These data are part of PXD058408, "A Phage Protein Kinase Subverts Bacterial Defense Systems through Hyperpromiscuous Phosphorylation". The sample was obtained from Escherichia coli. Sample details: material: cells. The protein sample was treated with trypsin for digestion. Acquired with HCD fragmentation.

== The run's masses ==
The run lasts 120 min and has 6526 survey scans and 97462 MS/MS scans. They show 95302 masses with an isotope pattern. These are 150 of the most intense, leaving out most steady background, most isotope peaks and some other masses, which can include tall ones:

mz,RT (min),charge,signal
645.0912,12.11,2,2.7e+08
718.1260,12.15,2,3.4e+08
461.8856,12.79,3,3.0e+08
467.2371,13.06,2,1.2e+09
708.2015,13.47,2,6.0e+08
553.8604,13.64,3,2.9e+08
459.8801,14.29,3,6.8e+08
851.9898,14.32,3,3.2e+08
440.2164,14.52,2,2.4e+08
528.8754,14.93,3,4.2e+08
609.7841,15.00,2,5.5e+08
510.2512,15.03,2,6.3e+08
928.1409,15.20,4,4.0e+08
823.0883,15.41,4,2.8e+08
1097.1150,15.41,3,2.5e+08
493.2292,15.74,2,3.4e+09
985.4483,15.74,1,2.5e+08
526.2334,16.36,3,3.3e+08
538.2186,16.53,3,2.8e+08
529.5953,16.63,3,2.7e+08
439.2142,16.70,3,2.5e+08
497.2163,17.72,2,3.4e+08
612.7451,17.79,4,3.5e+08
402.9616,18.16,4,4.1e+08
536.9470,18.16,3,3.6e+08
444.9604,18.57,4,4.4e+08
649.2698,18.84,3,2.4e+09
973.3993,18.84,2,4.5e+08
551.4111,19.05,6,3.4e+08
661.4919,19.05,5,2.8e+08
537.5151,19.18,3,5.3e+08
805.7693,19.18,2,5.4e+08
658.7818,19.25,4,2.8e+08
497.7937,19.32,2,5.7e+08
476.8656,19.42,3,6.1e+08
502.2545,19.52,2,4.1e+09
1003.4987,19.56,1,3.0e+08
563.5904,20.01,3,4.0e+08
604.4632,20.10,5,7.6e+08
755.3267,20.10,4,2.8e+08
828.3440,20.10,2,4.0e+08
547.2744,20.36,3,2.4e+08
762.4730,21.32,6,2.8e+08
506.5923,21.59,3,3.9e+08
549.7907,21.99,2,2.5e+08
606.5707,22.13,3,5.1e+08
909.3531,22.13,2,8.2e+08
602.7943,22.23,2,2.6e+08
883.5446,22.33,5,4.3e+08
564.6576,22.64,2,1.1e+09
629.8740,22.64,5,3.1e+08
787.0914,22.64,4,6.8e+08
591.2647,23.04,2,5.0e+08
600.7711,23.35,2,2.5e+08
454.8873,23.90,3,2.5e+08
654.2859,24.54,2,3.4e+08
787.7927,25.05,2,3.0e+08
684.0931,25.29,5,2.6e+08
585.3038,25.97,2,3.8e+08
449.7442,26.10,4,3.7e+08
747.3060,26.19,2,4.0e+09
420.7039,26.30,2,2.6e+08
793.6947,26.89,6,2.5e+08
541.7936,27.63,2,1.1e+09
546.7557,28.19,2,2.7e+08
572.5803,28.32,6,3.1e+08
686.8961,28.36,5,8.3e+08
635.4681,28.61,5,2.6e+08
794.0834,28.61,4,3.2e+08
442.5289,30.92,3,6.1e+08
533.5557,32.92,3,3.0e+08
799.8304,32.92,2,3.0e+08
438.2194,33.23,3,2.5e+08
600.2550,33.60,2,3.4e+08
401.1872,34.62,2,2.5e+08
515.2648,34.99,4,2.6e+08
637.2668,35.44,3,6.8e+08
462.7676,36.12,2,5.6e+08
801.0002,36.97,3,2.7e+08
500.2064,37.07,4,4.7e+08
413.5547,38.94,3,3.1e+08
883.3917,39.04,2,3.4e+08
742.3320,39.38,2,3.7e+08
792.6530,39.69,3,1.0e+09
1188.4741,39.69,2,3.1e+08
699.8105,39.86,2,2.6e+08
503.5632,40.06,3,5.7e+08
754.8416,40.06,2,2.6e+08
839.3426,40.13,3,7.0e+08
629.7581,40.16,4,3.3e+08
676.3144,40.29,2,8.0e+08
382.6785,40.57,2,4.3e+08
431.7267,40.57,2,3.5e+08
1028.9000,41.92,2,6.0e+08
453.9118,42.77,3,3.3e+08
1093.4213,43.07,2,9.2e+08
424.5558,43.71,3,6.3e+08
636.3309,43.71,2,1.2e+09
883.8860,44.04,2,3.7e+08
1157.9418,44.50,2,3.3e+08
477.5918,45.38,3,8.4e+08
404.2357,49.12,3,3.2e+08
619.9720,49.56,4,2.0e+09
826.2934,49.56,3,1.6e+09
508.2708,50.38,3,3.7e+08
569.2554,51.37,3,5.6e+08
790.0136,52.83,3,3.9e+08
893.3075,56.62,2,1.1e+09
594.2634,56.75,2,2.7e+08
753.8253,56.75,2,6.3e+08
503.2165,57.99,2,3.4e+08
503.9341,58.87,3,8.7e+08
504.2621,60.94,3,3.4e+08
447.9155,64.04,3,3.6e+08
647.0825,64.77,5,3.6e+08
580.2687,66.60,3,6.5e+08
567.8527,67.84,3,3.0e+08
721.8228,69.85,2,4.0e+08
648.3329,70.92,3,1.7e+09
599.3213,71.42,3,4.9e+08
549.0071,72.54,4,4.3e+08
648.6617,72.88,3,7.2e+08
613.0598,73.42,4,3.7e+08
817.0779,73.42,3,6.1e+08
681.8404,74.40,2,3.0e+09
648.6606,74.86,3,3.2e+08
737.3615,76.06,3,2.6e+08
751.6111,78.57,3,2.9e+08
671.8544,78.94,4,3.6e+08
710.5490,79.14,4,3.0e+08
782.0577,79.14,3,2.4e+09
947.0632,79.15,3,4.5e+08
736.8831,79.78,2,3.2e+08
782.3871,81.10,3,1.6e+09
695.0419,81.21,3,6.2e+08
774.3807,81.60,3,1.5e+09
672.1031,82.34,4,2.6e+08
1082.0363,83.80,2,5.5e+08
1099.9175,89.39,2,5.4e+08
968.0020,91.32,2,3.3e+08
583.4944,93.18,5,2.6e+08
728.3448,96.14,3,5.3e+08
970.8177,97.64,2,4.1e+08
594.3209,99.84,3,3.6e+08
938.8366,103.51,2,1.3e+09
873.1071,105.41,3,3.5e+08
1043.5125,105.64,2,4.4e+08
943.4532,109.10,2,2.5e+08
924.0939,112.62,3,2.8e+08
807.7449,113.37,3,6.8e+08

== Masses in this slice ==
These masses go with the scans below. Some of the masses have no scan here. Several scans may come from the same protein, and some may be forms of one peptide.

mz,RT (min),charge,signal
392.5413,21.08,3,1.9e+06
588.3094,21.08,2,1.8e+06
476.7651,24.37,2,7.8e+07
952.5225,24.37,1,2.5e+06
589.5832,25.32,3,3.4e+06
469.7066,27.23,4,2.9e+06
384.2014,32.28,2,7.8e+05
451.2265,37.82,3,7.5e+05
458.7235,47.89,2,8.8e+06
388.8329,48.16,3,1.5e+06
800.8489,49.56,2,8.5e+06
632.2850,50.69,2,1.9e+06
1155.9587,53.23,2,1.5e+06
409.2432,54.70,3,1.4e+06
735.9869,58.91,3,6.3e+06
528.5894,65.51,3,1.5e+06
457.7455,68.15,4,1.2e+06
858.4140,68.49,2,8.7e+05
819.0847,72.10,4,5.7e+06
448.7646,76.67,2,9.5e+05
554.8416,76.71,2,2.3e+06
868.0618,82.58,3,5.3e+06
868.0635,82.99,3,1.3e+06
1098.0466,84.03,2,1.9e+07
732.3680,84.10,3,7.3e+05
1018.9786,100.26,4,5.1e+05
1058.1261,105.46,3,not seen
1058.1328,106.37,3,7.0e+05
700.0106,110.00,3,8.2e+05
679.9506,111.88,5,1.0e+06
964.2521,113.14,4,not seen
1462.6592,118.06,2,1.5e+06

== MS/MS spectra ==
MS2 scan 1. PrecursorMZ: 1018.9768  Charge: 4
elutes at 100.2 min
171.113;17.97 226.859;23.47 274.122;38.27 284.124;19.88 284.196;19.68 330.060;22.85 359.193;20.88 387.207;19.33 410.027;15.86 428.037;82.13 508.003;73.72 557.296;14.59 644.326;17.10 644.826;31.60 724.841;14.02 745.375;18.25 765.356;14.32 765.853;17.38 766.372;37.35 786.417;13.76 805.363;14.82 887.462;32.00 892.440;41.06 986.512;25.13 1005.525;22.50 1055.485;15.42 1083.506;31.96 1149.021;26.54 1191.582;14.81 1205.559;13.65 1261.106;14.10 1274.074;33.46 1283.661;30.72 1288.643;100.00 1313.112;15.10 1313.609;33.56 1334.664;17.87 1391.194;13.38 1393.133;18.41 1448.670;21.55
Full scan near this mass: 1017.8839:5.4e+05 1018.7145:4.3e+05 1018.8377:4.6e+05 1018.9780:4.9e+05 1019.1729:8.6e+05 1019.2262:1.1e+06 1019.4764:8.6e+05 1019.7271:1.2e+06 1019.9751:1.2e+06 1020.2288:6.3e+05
Fragment ions:
359.193	y3
557.296	y5
644.326	y6
745.375	y7
892.440	y8
1005.525	y9
1191.582	y11
1288.643	y12
644.826	y12²⁺
1448.670	y13
724.841	y13²⁺
171.113	b2
284.196	b3
1083.506	b22²⁺
1149.021	b23²⁺
1205.559	b24²⁺
1313.112	b27²⁺
1393.133	b28²⁺
284.124	PGE internal
1313.609	b27²⁺ 13C
Peptide call: VALLSGGGSGHEPMHC(cam)GYIGQGMLSGAC(cam)PGEIFTSPTPDK (probable)
Protein: PEP-dependent dihydroxyacetone kinase, dihydroxyacetone-binding subunit DhaK (dhaK, P76015)
Probable co-eluting peptide: IC(cam)LFTVSDDGHLVAQDPAEVTTVEGAGPR, charge 3, m/z 1018.84; its peaks: b2 274.122, b3 387.207, y8 786.417, y9 887.462, y13 1283.661

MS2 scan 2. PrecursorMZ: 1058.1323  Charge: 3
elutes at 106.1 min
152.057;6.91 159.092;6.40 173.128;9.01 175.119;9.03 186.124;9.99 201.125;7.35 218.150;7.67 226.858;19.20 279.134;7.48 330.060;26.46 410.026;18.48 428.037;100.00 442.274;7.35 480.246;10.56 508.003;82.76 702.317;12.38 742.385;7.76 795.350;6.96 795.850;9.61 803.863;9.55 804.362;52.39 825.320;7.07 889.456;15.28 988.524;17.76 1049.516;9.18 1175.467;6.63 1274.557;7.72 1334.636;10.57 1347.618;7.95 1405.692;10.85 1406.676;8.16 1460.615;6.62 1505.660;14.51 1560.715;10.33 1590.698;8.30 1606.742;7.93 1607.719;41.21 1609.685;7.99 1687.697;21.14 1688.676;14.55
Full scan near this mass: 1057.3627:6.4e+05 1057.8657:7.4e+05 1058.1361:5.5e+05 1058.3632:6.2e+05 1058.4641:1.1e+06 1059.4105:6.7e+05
Fragment ions:
175.119	y1
442.274	y4
742.385	y7
889.456	y8
988.524	y9
1405.692	y13
825.320	b14-H2O²⁺
Peptide call: MEC(cam)FDISHTMGEQTVASC(cam)VVFDANGPLR at M+1 (probable)

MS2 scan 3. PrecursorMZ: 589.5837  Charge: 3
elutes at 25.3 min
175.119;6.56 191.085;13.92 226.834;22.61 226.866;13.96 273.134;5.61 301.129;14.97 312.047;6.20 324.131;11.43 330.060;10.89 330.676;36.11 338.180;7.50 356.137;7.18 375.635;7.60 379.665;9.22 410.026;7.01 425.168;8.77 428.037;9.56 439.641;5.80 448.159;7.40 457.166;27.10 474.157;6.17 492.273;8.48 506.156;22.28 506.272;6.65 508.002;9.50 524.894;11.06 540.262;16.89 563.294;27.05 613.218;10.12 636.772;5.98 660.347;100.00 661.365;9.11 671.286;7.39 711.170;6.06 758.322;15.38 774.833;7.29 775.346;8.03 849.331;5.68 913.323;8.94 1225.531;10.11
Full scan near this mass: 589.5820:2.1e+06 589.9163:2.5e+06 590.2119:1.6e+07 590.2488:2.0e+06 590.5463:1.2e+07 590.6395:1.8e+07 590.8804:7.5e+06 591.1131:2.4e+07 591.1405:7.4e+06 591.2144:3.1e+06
Fragment ions:
1225.531	y11
774.833	y14²⁺
191.085	a2
Peptide call: SMGEHPSTSDQDNSFK (uncertain)
Protein: Outer membrane protein assembly factor BamA (bamA, P0A942), if the peptide is right

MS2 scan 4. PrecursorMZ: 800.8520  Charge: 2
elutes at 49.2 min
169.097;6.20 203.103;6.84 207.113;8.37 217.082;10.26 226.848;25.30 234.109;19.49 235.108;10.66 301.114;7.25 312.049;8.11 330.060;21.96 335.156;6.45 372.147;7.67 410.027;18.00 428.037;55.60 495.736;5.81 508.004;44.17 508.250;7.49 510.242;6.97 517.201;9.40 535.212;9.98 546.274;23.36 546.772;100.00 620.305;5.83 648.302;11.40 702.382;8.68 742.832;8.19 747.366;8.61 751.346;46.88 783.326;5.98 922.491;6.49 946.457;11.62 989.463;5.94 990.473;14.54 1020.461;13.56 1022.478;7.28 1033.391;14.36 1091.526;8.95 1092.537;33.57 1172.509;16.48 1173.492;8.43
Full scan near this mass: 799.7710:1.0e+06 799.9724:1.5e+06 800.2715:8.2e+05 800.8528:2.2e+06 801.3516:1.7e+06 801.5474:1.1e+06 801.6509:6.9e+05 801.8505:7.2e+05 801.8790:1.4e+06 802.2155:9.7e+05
Fragment ions:
234.109	y2
335.156	y3
235.108	b2
535.212	b5
648.302	b6
747.366	b7
217.082	y2-NH3
517.201	b5-H2O
207.113	a2
620.305	a6
Peptide call: YAGQDIVSNASC(cam)TTN (probable)
Protein: Glyceraldehyde-3-phosphate dehydrogenase A (gapA, P0A9B4)

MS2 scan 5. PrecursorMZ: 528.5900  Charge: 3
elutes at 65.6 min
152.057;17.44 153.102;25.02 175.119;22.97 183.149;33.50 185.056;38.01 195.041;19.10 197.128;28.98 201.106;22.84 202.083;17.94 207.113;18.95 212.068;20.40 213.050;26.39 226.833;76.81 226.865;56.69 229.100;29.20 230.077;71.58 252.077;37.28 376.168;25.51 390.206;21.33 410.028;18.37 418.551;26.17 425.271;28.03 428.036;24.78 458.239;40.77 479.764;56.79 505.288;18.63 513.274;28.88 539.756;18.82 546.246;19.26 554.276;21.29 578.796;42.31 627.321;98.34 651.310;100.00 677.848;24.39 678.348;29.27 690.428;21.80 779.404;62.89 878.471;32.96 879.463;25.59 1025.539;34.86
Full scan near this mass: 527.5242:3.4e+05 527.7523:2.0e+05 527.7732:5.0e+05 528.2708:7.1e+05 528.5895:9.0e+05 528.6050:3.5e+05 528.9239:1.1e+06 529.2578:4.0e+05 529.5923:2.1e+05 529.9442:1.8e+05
Fragment ions:
651.310	y6
779.404	y7
390.206	y7²⁺
878.471	y8
1025.539	y9
513.274	y9²⁺
578.796	y10²⁺
627.321	y11²⁺
418.551	y11³⁺
677.848	y12²⁺
230.077	b2
212.068	b2-H2O
213.050	b2-NH3
202.083	a2
201.106	PM-CO internal
229.100	PM internal
376.168	PMF internal
678.348	y12²⁺ 13C
Peptide call: DNTPMFVKGANFDK (secure)
Protein: Glyceraldehyde-3-phosphate dehydrogenase A (gapA, P0A9B4)

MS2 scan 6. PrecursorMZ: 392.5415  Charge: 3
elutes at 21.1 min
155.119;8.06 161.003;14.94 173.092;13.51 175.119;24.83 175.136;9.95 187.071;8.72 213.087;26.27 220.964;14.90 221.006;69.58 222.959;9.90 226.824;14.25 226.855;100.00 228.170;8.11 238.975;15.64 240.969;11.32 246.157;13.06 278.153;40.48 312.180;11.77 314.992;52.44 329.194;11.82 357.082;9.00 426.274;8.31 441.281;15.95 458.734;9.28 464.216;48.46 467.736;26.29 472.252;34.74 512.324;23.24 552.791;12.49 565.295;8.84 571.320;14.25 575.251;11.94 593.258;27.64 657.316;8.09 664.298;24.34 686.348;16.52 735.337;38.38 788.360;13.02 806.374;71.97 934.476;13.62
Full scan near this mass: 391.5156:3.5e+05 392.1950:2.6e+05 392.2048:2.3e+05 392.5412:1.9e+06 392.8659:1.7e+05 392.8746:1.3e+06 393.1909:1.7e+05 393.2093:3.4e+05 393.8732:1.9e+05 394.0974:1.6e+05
Fragment ions:
278.153	y2
464.216	y4
593.258	y5
664.298	y6
735.337	y7
806.374	y8
934.476	y9
467.736	y9²⁺
552.791	y11²⁺
441.281	b5
512.324	b6
575.251	y5-H2O
788.360	y8-H2O
458.734	y9-H2O²⁺
187.071	EG internal
228.170	VK internal
Peptide call: AAVKAAAEGEMK (secure)
Protein: Glyceraldehyde-3-phosphate dehydrogenase A (gapA, P0A9B4)

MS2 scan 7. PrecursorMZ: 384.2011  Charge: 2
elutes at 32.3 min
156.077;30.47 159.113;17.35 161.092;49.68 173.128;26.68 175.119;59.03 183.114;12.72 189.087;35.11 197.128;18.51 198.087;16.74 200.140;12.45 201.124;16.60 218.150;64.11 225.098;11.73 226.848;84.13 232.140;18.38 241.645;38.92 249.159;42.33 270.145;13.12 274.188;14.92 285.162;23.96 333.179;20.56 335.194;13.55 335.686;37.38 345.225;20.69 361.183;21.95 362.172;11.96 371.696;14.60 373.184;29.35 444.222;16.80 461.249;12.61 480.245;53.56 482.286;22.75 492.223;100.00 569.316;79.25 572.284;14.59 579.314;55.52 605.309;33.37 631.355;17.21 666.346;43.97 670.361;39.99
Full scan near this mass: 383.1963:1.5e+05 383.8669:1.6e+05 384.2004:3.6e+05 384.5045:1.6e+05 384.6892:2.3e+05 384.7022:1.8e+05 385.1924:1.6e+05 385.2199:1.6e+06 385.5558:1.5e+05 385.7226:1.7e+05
Fragment ions:
218.150	y2
333.179	y3
480.245	y4
579.314	y5
666.346	y6
189.087	b2
200.140	y2-H2O
201.124	y2-NH3
270.145	b3-H2O
161.092	a2
362.172	VFD internal
Peptide call: TSVFDAK (secure)
Protein: Glyceraldehyde-3-phosphate dehydrogenase A (gapA, P0A9B4)

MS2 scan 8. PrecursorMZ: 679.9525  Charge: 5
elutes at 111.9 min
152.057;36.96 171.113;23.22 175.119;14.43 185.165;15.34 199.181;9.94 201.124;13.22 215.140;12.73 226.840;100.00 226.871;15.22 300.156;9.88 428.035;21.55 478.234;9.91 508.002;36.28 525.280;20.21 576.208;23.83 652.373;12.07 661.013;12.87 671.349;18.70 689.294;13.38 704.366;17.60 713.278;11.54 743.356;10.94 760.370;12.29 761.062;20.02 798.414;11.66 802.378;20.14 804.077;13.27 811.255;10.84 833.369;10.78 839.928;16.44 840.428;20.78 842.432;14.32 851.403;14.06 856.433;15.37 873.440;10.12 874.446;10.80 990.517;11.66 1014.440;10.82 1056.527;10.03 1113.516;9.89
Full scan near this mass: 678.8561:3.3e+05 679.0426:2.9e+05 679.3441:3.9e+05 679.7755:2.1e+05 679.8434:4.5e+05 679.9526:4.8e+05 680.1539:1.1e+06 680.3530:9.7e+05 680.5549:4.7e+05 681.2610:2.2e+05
Fragment ions:
525.280	y5
840.428	y8
839.928	y16²⁺
990.517	y19²⁺
704.366	y20³⁺
761.062	y22³⁺
804.077	y23³⁺
760.370	b7
873.440	b8
856.433	b8-NH3
185.165	a2
300.156	IEG internal
874.446	b8 13C
Peptide call: VINDNFGIIEGLMTTVHATTATQKTVDGPSHK (probable)
Protein: Glyceraldehyde-3-phosphate dehydrogenase A (gapA, P0A9B4)

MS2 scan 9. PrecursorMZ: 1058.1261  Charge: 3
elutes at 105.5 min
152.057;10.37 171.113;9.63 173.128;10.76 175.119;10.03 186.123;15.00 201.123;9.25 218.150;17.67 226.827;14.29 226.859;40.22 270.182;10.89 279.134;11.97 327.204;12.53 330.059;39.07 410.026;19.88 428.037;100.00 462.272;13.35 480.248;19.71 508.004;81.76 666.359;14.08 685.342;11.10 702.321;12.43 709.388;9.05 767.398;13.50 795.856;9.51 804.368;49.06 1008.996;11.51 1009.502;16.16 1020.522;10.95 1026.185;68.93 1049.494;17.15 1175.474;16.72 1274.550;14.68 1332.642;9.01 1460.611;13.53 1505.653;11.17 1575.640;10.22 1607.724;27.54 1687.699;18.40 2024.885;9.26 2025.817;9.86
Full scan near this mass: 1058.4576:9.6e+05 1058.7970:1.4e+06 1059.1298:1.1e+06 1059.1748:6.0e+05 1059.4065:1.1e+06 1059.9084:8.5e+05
Fragment ions:
218.150	y2
480.248	y4
666.359	y6
767.398	y7
1175.474	y8
1274.550	y9
1460.611	y11
270.182	b3
327.204	b4
1049.494	b10
201.123	y2-NH3
Peptide call: GVLGYTEDDVVSTDFNGEVC(gsh)TSVFDAK (uncertain)
Protein: Glyceraldehyde-3-phosphate dehydrogenase A (gapA, P0A9B4), if the peptide is right

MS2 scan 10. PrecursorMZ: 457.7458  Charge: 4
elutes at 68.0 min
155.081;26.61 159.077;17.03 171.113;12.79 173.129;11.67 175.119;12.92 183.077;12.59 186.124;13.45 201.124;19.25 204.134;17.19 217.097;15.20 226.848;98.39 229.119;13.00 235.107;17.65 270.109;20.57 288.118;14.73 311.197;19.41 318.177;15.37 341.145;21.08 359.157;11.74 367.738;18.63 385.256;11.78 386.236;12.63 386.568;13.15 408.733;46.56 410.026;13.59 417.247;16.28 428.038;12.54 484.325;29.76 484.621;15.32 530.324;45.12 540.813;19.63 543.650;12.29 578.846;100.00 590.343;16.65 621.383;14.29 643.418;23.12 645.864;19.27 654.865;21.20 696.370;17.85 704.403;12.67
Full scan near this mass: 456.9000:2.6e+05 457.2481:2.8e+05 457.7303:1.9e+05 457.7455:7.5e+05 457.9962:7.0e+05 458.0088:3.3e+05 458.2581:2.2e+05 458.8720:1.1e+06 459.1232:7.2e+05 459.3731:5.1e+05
Fragment ions:
204.134	y2
318.177	y3
417.247	y4
530.324	y5
643.418	y6
540.813	y10²⁺
590.343	y11²⁺
654.865	y12²⁺
704.403	y13²⁺
186.124	y2-H2O
645.864	y12-H2O²⁺
235.107	a2
Peptide call: FDGTVEVKDGHLIVNGK (secure)
Protein: Glyceraldehyde-3-phosphate dehydrogenase A (gapA, P0A9B4)
Probable co-eluting peptide: EASAQGKPPLDIHVLPR, charge 4, m/z 457.76; its peaks: y1 175.119, b3 288.118, b4 359.157, y3 385.256, y4 484.325, y5 621.383

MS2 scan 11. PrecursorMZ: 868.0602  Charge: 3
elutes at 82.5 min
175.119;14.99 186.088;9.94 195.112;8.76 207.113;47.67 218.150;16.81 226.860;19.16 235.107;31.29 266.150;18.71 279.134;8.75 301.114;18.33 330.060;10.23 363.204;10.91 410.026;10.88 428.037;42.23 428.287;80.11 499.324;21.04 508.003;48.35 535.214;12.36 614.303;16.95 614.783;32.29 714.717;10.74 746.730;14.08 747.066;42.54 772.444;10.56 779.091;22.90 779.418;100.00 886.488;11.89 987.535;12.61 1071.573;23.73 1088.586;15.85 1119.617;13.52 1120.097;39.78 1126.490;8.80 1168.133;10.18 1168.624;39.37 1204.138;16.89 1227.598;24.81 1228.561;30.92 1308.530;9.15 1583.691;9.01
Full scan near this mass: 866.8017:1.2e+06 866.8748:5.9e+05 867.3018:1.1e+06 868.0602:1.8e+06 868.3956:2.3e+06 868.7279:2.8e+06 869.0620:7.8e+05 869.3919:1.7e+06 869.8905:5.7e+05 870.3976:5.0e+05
Fragment ions:
218.150	y2
428.287	y4
499.324	y5
772.444	y7
886.488	y8
987.535	y9
1088.586	y10
1583.691	y12
235.107	b2
535.214	b5
207.113	a2
301.114	GQD internal
Peptide call: YAGQDIVSNASC(gsh)TTNC(cam)LAPLAK (uncertain)
Protein: Glyceraldehyde-3-phosphate dehydrogenase A (gapA, P0A9B4), if the peptide is right

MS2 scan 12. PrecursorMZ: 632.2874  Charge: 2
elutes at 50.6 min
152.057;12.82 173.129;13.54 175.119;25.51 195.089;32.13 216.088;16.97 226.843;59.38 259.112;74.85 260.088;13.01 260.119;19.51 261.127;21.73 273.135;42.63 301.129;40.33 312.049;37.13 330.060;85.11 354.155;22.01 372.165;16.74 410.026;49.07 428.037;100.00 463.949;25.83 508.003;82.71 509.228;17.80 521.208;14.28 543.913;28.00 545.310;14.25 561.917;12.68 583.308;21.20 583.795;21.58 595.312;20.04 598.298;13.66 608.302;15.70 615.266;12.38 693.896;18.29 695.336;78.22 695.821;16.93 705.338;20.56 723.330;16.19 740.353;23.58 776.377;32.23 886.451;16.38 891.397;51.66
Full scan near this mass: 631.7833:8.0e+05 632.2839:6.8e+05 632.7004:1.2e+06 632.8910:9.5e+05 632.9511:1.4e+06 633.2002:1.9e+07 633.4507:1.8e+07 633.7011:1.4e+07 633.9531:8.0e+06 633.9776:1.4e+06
Fragment ions:
175.119	y1
545.310	y5
705.338	y6
776.377	y7
891.397	y8
260.088	b3
Peptide call: GDSLDAC(cam)AELGR (probable)
Protein: PEP-dependent dihydroxyacetone kinase, dihydroxyacetone-binding subunit DhaK (dhaK, P76015)

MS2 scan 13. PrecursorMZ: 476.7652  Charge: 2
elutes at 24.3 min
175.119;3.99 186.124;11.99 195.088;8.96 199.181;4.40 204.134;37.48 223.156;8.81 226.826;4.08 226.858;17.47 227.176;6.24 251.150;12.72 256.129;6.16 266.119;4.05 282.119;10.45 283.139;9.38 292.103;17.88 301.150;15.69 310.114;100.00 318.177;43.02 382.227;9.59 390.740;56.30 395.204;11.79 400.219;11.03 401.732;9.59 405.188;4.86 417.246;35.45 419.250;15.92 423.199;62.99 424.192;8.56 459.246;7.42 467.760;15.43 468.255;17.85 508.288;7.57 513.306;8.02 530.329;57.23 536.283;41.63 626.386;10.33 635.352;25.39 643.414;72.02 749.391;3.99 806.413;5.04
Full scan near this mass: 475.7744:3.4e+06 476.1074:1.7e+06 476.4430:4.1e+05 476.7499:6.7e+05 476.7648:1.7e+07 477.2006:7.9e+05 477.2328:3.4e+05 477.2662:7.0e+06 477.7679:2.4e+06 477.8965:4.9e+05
Against scan 10, this peptide measures about 875.44 Da lighter. The peaks in common include scan 10's y2, y3, y4, y5 and y6.
Fragment ions:
204.134	y2
318.177	y3
417.246	y4
530.329	y5
643.414	y6
390.740	y7²⁺
419.250	y8²⁺
310.114	b3
423.199	b4
536.283	b5
635.352	b6
749.391	b7
806.413	b8
186.124	y2-H2O
301.150	y3-NH3
400.219	y4-NH3
513.306	y5-NH3
626.386	y6-NH3
382.227	y7-NH3²⁺
292.103	b3-H2O
405.188	b4-H2O
282.119	a3
395.204	a4
508.288	a5
467.760	precursor-H2O²⁺
468.255	precursor-NH3²⁺
195.088	GH internal
199.181	LI-CO internal
223.156	HL-CO internal
227.176	LI internal
251.150	HL internal
Peptide call: DGHLIVNGK (secure)
Protein: Glyceraldehyde-3-phosphate dehydrogenase A (gapA, P0A9B4)

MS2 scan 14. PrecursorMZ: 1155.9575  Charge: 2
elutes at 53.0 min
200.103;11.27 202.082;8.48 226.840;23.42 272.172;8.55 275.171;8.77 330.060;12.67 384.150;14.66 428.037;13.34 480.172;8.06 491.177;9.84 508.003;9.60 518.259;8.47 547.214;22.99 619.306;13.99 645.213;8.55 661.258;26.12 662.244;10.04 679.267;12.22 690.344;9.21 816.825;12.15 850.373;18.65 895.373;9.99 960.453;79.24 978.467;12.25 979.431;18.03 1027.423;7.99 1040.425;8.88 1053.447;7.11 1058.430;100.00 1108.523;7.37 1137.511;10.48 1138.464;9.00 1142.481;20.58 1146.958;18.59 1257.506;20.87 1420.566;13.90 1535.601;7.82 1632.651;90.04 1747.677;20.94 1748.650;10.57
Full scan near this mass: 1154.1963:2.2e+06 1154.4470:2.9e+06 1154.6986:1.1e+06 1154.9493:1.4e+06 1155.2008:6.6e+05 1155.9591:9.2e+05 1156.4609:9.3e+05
Fragment ions:
275.171	y3
518.259	y5
619.306	y6
690.344	y7
850.373	y8
979.431	y9
1142.481	y10
1257.506	y11
1420.566	y12
1535.601	y13
1632.651	y14
816.825	y14²⁺
1747.677	y15
200.103	b2
679.267	b6
384.150	b4-NH3
547.214	b5-NH3
661.258	b6-H2O
662.244	b6-NH3
1146.958	precursor-H2O²⁺
202.082	SN internal
480.172	SNYD internal
491.177	YDPD internal
Peptide call: QASNYDPDYDYEC(cam)ATQDGAK (secure)
Protein: Outer membrane protein assembly factor BamA (bamA, P0A942)

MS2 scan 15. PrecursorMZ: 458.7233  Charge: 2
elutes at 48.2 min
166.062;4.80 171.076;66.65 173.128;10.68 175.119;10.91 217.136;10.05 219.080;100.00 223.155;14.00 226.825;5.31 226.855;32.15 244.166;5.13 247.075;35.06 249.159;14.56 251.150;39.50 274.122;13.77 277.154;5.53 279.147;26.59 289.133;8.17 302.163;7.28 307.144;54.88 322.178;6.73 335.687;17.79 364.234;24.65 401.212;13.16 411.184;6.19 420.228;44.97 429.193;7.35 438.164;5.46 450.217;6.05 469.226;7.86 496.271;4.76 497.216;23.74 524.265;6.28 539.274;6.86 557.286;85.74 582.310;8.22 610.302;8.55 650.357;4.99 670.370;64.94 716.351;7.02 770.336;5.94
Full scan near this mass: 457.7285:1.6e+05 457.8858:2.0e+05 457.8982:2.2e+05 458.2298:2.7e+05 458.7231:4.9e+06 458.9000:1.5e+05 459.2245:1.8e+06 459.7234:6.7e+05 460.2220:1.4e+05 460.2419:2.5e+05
Fragment ions:
307.144	y2
420.228	y3
557.286	y4
279.147	y4²⁺
670.370	y5
335.687	y5²⁺
401.212	y6²⁺
247.075	b2
497.216	b4
610.302	b5
770.336	b6
289.133	y2-H2O
539.274	y4-H2O
219.080	a2
469.226	a4
582.310	a5
223.155	LH-CO internal
251.150	LH internal
274.122	LC(cam) internal
364.234	LHL internal
411.184	HLC(cam) internal
524.265	LHLC(cam) internal
Peptide call: DMLHLC(cam)K (secure)

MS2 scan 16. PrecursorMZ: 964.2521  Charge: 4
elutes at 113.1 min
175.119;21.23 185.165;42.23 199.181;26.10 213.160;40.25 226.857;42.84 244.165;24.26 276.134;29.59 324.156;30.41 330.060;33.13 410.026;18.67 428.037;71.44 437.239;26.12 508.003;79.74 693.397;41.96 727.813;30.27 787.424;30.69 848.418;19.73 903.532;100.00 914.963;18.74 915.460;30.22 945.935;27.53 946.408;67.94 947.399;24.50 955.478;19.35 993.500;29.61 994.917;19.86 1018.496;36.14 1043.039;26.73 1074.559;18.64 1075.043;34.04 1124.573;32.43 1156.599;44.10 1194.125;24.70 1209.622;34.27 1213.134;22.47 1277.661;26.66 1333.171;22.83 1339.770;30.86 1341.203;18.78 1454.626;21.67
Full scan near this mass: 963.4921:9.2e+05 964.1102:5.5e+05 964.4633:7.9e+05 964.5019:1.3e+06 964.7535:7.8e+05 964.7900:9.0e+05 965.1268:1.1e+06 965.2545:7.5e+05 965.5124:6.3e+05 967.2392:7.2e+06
Fragment ions:
175.119	y1
787.424	y6
993.500	y17²⁺
1043.039	y18²⁺
1156.599	y20²⁺
1213.134	y21²⁺
1341.203	y23²⁺
213.160	b2
1124.573	b21²⁺
185.165	a2
Peptide call: LVFQEGVSAEIQQINIVGNHAFTTDELISHFQLR (probable)
Protein: Outer membrane protein assembly factor BamA (bamA, P0A942)

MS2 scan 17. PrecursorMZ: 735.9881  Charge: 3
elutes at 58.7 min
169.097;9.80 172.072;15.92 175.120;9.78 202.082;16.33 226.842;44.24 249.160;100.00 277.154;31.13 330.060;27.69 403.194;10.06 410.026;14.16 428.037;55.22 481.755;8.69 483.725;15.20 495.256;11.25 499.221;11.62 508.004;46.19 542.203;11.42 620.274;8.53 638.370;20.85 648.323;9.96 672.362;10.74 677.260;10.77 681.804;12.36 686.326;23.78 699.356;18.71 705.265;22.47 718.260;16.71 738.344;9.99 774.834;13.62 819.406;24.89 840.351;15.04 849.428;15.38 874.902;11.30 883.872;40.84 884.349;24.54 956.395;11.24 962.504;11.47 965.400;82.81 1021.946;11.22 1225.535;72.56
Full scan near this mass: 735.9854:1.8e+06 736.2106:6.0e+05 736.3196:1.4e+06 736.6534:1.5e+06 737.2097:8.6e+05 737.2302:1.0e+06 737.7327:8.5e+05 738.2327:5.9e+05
Fragment ions:
495.256	y4
738.344	y6
1225.535	y11
681.804	y12²⁺
774.834	y14²⁺
840.351	y15²⁺
883.872	y16²⁺
965.400	y17²⁺
1021.946	y18²⁺
277.154	b2
956.395	y17-H2O²⁺
249.160	a2
202.082	NS internal
Peptide call: YLYSMGEHPSTSDQDNSFK (secure)
Protein: Outer membrane protein assembly factor BamA (bamA, P0A942)

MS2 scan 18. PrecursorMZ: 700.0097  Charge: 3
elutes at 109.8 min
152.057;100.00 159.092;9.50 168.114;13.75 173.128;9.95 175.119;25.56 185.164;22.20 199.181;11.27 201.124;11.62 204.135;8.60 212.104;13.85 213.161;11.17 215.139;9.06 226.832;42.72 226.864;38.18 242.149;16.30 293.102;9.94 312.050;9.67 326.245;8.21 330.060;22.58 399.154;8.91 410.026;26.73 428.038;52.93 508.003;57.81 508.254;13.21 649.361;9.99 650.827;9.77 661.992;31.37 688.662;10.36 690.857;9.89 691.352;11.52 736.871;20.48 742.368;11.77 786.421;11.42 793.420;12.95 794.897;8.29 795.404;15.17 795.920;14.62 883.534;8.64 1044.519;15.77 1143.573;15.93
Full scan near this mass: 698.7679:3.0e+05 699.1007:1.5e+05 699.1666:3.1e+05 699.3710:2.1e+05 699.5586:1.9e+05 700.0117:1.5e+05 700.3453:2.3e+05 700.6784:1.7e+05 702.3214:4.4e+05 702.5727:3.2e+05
Fragment ions:
204.135	y2
649.361	y7
786.421	y8
1044.519	y10
1143.573	y11
736.871	y14²⁺
793.420	y15²⁺
661.992	y19³⁺
212.104	b2
Peptide call: NPGEDITEVVEEHFGIGAGK (probable)
Protein: Serine transporter SdaC (sdaC, P0AAD7)

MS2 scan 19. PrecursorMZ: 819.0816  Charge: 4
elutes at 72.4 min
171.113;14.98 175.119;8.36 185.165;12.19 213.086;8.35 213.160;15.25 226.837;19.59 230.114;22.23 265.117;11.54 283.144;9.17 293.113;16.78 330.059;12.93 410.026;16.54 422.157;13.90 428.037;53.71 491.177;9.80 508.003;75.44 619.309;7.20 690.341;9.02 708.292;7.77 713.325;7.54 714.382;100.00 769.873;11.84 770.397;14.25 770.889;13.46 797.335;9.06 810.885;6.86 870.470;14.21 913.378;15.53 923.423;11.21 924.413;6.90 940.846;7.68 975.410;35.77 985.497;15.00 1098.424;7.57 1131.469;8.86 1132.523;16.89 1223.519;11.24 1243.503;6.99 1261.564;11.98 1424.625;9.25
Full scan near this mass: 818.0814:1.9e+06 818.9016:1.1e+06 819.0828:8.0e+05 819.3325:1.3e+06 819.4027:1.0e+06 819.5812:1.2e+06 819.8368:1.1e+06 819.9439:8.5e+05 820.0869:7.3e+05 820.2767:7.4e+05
Fragment ions:
619.309	y6
690.341	y7
1098.424	y8
940.846	y14²⁺
171.113	b2
1261.564	b11-NH3
Peptide call: AVYFPHQASNYDPDYDYEC(gsh)ATQDGAK (uncertain)
Protein: Outer membrane protein assembly factor BamA (bamA, P0A942), if the peptide is right

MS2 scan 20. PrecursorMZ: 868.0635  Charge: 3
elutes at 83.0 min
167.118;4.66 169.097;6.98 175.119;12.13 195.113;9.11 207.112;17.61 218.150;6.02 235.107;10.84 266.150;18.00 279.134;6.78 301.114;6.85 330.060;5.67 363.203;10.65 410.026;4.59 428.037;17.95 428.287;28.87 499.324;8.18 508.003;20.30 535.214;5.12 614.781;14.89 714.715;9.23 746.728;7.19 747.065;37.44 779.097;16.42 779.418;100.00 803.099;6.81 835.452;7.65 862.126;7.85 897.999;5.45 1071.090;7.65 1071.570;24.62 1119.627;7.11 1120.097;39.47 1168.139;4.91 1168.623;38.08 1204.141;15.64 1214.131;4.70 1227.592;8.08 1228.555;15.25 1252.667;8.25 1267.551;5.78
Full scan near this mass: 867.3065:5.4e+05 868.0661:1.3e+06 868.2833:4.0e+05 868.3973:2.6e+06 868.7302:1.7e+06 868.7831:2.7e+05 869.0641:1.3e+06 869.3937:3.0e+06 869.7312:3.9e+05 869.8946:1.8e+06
Fragment ions:
218.150	y2
428.287	y4
499.324	y5
235.107	b2
535.214	b5
207.112	a2
Peptide call: YAGQDIVSNASC(cam)TTNC(gsh)LAPLAK (outside chance)
Protein: Glyceraldehyde-3-phosphate dehydrogenase A (gapA, P0A9B4), if the peptide is right

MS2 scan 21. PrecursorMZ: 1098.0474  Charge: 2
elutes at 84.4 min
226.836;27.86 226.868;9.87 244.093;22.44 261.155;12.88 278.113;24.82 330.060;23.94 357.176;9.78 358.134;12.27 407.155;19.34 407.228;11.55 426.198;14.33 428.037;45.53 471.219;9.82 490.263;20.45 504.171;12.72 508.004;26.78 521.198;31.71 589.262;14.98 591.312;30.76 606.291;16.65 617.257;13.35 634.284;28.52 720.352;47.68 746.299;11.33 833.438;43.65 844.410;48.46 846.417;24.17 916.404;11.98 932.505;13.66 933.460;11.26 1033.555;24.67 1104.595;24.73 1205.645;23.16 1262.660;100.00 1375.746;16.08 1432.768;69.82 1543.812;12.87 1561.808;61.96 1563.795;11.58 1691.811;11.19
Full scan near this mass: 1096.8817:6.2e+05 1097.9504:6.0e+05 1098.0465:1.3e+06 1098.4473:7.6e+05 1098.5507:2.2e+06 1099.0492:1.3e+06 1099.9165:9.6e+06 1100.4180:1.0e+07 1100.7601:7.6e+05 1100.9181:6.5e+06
Fragment ions:
261.155	y2
490.263	y4
591.312	y5
720.352	y6
833.438	y7
932.505	y8
1033.555	y9
1104.595	y10
1205.645	y11
1262.660	y12
1375.746	y13
1432.768	y14
1561.808	y15
278.113	b2
407.155	b3
521.198	b4
634.284	b5
504.171	b4-NH3
617.257	b5-NH3
746.299	b6-NH3
916.404	b8-NH3
606.291	a5
244.093	NE internal
357.176	ENI internal
358.134	NEN internal
471.219	NENI internal
Peptide call: YNENIEGLGTATVIETTQNK (secure)

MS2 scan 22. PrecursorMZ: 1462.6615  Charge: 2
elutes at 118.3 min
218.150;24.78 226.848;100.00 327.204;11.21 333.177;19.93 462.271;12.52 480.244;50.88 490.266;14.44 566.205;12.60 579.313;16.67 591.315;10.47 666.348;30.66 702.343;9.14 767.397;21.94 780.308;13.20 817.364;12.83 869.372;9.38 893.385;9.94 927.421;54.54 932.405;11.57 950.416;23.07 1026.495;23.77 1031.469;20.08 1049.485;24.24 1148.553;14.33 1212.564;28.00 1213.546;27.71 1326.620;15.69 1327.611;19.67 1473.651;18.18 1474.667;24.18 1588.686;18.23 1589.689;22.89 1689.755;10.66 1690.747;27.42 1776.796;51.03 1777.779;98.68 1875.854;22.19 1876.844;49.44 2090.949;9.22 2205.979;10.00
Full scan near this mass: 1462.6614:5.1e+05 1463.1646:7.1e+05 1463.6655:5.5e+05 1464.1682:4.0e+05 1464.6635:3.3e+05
Compared with scan 7, this peptide measures about 2156.92 Da heavier. Recurring here: that scan's y2, y3, y4, y5 and y6.
Fragment ions:
218.150	y2
333.177	y3
480.244	y4
579.313	y5
666.348	y6
767.397	y7
927.421	y8
1026.495	y9
1212.564	y11
1326.620	y12
1473.651	y13
1588.686	y14
1689.755	y15
1776.796	y16
1875.854	y17
327.204	b4
490.266	b5
591.315	b6
950.416	b9
1049.485	b10
1148.553	b11
702.343	b7-H2O
817.364	b8-H2O
932.405	b9-H2O
1031.469	b10-H2O
462.271	a5
1474.667	y13 13C
1589.689	y14 13C
1876.844	y17 13C
Peptide call: GVLGYTEDDVVSTDFNGEVC(cam)TSVFDAK (secure)
Protein: Glyceraldehyde-3-phosphate dehydrogenase A (gapA, P0A9B4)

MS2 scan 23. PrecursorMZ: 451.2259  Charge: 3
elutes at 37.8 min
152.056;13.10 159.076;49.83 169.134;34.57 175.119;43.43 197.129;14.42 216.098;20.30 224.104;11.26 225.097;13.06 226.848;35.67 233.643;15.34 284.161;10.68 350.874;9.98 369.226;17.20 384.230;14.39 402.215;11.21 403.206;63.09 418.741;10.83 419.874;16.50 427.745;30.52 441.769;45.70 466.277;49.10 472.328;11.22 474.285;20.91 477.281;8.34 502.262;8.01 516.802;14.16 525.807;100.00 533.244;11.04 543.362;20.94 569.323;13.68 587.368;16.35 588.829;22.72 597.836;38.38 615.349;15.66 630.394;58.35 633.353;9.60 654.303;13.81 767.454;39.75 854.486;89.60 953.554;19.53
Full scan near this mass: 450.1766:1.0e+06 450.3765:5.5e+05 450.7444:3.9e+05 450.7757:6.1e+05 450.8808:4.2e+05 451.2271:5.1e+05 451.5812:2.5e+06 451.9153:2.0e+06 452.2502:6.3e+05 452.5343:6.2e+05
Fragment ions:
175.119	y1
369.226	y3
466.277	y4
233.643	y4²⁺
654.303	b6
Peptide call: MSHQLGMTPPPR (probable)
Protein: Serine transporter SdaC (sdaC, P0AAD7)

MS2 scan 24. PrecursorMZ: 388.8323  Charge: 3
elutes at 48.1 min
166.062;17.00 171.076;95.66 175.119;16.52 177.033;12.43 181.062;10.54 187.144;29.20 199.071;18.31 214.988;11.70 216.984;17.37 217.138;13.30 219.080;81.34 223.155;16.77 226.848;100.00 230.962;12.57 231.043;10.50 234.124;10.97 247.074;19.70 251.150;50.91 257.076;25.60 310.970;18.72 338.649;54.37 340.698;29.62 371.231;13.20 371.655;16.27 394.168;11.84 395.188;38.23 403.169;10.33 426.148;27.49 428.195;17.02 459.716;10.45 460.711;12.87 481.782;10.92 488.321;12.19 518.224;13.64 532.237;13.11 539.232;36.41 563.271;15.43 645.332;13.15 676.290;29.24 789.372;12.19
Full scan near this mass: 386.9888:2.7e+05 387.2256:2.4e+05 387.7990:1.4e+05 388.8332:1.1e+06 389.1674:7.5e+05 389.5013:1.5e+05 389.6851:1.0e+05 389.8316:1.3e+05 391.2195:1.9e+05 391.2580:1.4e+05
Fragment ions: -
Peptide call: no reliable match

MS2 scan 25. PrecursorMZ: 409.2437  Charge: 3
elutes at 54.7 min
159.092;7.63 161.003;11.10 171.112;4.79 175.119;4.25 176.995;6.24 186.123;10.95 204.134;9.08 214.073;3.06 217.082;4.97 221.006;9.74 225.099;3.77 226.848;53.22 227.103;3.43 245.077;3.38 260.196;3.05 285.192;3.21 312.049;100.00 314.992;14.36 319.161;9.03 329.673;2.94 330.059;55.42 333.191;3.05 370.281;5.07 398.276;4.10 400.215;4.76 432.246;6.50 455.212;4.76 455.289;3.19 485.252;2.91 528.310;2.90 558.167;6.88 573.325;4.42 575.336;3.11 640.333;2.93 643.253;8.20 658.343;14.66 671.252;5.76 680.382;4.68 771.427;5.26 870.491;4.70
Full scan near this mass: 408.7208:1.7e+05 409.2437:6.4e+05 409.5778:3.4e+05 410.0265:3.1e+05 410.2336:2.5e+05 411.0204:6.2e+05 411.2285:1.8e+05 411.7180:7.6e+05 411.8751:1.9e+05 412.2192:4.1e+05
Fragment ions:
204.134	y2
319.161	y3
432.246	y4
658.343	y6
329.673	y6²⁺
771.427	y7
870.491	y8
528.310	y10²⁺
171.112	b2
455.289	b5
186.123	y2-H2O
640.333	y6-H2O
Peptide call: AVGKVLPELN(deam)GK (secure)
Protein: Glyceraldehyde-3-phosphate dehydrogenase A (gapA, P0A9B4)

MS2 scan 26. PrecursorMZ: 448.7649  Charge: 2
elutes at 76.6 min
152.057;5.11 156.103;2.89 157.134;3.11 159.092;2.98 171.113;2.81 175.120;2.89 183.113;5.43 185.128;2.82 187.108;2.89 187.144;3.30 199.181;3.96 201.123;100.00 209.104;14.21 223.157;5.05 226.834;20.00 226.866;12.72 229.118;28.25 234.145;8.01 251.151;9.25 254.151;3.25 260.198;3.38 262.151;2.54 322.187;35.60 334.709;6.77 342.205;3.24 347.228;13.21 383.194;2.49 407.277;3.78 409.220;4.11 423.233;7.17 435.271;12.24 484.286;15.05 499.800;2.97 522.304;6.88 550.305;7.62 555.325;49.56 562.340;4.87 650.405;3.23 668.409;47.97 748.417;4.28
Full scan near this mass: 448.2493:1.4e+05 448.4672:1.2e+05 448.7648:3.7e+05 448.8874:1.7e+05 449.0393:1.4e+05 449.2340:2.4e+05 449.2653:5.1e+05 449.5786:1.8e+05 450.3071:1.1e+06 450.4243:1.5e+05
Fragment ions:
234.145	y2
347.228	y3
484.286	y4
555.325	y5
668.409	y6
334.709	y6²⁺
229.118	b2
342.205	b3
550.305	b5
650.405	y6-H2O
201.123	a2
522.304	a5
157.134	IA-CO internal
185.128	IA internal
209.104	AH internal
223.157	HI-CO internal
251.151	HI internal
322.187	IAH internal
409.220	AHIS internal
435.271	LIAH internal
Peptide call: DLIAHISK (secure)
Protein: Glyceraldehyde-3-phosphate dehydrogenase A (gapA, P0A9B4)

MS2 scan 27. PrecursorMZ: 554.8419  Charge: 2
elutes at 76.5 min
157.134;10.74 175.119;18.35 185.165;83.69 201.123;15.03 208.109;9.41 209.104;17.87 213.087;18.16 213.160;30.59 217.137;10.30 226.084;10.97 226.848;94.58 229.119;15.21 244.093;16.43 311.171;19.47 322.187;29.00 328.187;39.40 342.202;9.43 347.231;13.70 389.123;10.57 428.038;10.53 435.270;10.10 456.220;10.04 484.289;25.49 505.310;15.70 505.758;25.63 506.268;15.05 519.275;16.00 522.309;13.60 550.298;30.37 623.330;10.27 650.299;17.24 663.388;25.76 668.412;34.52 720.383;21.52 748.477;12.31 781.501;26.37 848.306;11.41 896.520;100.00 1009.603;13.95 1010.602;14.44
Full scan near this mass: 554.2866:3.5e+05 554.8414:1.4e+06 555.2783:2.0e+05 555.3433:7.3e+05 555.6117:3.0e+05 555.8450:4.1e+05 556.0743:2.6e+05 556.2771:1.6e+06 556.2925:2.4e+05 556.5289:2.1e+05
Against scan 26, this peptide measures about 212.15 Da heavier. Shared peaks include that scan's y3, y4 and y6.
Fragment ions:
347.231	y3
484.289	y4
668.412	y6
781.501	y7
896.520	y8
1009.603	y9
505.310	y9²⁺
213.160	b2
328.187	b3
185.165	a2
201.123	IS internal
209.104	AH internal
229.119	LD internal
322.187	IAH internal
342.202	LDL internal
435.270	LIAH internal
1010.602	y9 13C
Peptide call: VLDLIAHISK (secure)
Protein: Glyceraldehyde-3-phosphate dehydrogenase A (gapA, P0A9B4)

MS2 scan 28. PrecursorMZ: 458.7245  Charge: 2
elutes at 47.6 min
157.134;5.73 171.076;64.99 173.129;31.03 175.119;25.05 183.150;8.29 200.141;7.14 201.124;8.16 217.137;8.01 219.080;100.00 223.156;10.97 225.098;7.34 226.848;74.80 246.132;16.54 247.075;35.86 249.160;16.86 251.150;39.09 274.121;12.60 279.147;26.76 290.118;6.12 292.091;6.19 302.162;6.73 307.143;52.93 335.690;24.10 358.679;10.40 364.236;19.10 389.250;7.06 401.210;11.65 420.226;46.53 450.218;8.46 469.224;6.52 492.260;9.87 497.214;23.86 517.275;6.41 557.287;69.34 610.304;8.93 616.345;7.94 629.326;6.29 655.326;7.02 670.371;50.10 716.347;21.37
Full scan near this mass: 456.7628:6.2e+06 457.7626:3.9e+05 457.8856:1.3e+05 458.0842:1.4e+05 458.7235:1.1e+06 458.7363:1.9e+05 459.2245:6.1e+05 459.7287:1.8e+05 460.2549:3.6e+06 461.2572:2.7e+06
The same precursor as scan 15. Shared peaks include that scan's b5, y2, y3, y4, y4²⁺, y5, y5²⁺ and y6²⁺.
Fragment ions:
307.143	y2
420.226	y3
557.287	y4
279.147	y4²⁺
670.371	y5
335.690	y5²⁺
401.210	y6²⁺
247.075	b2
497.214	b4
610.304	b5
290.118	y2-NH3
219.080	a2
469.224	a4
223.156	LH-CO internal
251.150	LH internal
274.121	LC(cam) internal
364.236	LHL internal
Peptide call: DMLHLC(cam)K (secure)

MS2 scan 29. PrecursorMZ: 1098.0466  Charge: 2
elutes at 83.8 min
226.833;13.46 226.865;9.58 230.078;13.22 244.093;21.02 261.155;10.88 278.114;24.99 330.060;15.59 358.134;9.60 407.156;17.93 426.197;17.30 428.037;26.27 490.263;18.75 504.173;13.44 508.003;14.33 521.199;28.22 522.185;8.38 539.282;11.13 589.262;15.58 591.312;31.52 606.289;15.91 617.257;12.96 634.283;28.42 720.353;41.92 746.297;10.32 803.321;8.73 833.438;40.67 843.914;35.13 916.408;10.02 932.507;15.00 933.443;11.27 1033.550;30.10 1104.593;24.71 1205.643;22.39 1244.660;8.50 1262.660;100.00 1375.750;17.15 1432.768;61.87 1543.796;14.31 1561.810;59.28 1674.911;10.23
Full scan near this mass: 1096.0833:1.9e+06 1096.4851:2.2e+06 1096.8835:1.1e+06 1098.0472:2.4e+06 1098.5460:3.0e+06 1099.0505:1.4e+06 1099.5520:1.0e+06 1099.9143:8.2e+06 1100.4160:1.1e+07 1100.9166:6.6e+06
The same precursor as scan 21. Recurring here: that scan's y8, y9, y10, y11, y12, y13, y14 and y15.
Fragment ions:
261.155	y2
490.263	y4
591.312	y5
720.353	y6
833.438	y7
932.507	y8
1033.550	y9
1104.593	y10
1205.643	y11
1262.660	y12
1375.750	y13
1432.768	y14
1561.810	y15
1674.911	y16
278.114	b2
407.156	b3
521.199	b4
634.283	b5
933.443	b8
1244.660	y12-H2O
1543.796	y15-H2O
504.173	b4-NH3
617.257	b5-NH3
746.297	b6-NH3
803.321	b7-NH3
916.408	b8-NH3
606.289	a5
244.093	NE internal
358.134	NEN internal
Peptide call: YNENIEGLGTATVIETTQNK (secure)

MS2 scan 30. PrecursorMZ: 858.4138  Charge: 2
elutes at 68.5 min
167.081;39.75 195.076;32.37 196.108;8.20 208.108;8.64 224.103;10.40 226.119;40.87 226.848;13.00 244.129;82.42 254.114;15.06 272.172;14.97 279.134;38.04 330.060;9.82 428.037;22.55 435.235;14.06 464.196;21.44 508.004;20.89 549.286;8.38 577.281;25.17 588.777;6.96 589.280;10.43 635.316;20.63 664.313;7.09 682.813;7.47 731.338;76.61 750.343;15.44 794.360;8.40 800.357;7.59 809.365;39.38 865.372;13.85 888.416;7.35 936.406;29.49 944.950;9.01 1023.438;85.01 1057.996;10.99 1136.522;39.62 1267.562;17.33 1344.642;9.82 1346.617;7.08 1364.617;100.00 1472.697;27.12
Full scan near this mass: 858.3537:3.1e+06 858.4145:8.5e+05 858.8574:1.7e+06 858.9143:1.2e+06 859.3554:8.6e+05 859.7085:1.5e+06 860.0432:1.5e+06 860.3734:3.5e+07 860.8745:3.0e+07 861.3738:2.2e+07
Fragment ions:
244.129	y2
1344.642	b13
1472.697	b14
226.119	y2-H2O
800.357	y7-NH3
664.313	b13-NH3²⁺
Peptide call: AGLGYVHNSLSNMQPQ (uncertain)
Protein: Outer membrane protein assembly factor BamA (bamA, P0A942), if the peptide is right

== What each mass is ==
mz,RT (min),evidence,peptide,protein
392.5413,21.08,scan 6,AAVKAAAEGEMK,gapA
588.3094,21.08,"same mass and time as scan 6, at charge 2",AAVKAAAEGEMK,gapA
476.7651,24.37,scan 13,DGHLIVNGK,gapA
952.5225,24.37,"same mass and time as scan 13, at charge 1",DGHLIVNGK,gapA
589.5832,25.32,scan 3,SMGEHPSTSDQDNSFK (uncertain),"bamA, if the peptide is right"
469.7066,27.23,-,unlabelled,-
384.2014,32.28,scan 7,TSVFDAK,gapA
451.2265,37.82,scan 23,MSHQLGMTPPPR,sdaC
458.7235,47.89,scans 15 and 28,DMLHLC(cam)K,-
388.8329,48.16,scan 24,unlabelled,-
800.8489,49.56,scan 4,YAGQDIVSNASC(cam)TTN,gapA
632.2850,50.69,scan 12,GDSLDAC(cam)AELGR,dhaK
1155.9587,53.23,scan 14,QASNYDPDYDYEC(cam)ATQDGAK,bamA
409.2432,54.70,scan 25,AVGKVLPELN(deam)GK,gapA
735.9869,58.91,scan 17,YLYSMGEHPSTSDQDNSFK,bamA
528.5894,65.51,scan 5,DNTPMFVKGANFDK,gapA
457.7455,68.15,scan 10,FDGTVEVKDGHLIVNGK,gapA
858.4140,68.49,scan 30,AGLGYVHNSLSNMQPQ (uncertain),"bamA, if the peptide is right"
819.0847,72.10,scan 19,AVYFPHQASNYDPDYDYEC(gsh)ATQDGAK (only a guess),"bamA, if the peptide is right"
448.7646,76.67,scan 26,DLIAHISK,gapA
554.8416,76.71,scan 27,VLDLIAHISK,gapA
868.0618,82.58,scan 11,YAGQDIVSNASC(gsh)TTNC(cam)LAPLAK (only a guess),"gapA, if the peptide is right"
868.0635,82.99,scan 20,YAGQDIVSNASC(cam)TTNC(gsh)LAPLAK (only a guess),"gapA, if the peptide is right"
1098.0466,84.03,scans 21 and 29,YNENIEGLGTATVIETTQNK,-
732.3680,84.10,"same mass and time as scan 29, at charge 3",YNENIEGLGTATVIETTQNK,-
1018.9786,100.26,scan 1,VALLSGGGSGHEPMHC(cam)GYIGQGMLSGAC(cam)PGEIFTSPTPDK,dhaK
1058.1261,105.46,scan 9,GVLGYTEDDVVSTDFNGEVC(gsh)TSVFDAK (only a guess),"gapA, if the peptide is right"
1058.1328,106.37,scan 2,MEC(cam)FDISHTMGEQTVASC(cam)VVFDANGPLR at M+1,-
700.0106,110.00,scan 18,NPGEDITEVVEEHFGIGAGK,sdaC
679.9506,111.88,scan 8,VINDNFGIIEGLMTTVHATTATQKTVDGPSHK,gapA
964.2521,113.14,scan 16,LVFQEGVSAEIQQINIVGNHAFTTDELISHFQLR,bamA
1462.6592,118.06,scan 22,GVLGYTEDDVVSTDFNGEVC(cam)TSVFDAK,gapA

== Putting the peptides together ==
- Scans 1 and 12: 2 peptides of PEP-dependent dihydroxyacetone kinase, dihydroxyacetone-binding subunit DhaK (dhaK, P76015). These scans cover residues 46-85 and 167-178 of its 356 residues.
- Scans 4, 5, 6, 7, 8, 10, 13, 22, 25, 26 and 27: 11 peptides of Glyceraldehyde-3-phosphate dehydrogenase A (gapA, P0A9B4). These scans cover residues 54-70, 125-153, 161-192, 214-225, 258-296 and 322-331 of its 331 residues. Scans 9, 11 and 20 may belong here too.
- Scans 14, 16 and 17: 3 peptides of Outer membrane protein assembly factor BamA (bamA, P0A942). These scans cover residues 167-200, 548-566 and 678-697 of its 810 residues. Scans 3, 19 and 30 may belong here too.
- Scans 18 and 23: 2 peptides of Serine transporter SdaC (sdaC, P0AAD7). These scans cover residues 80-99 and 128-139 of its 429 residues.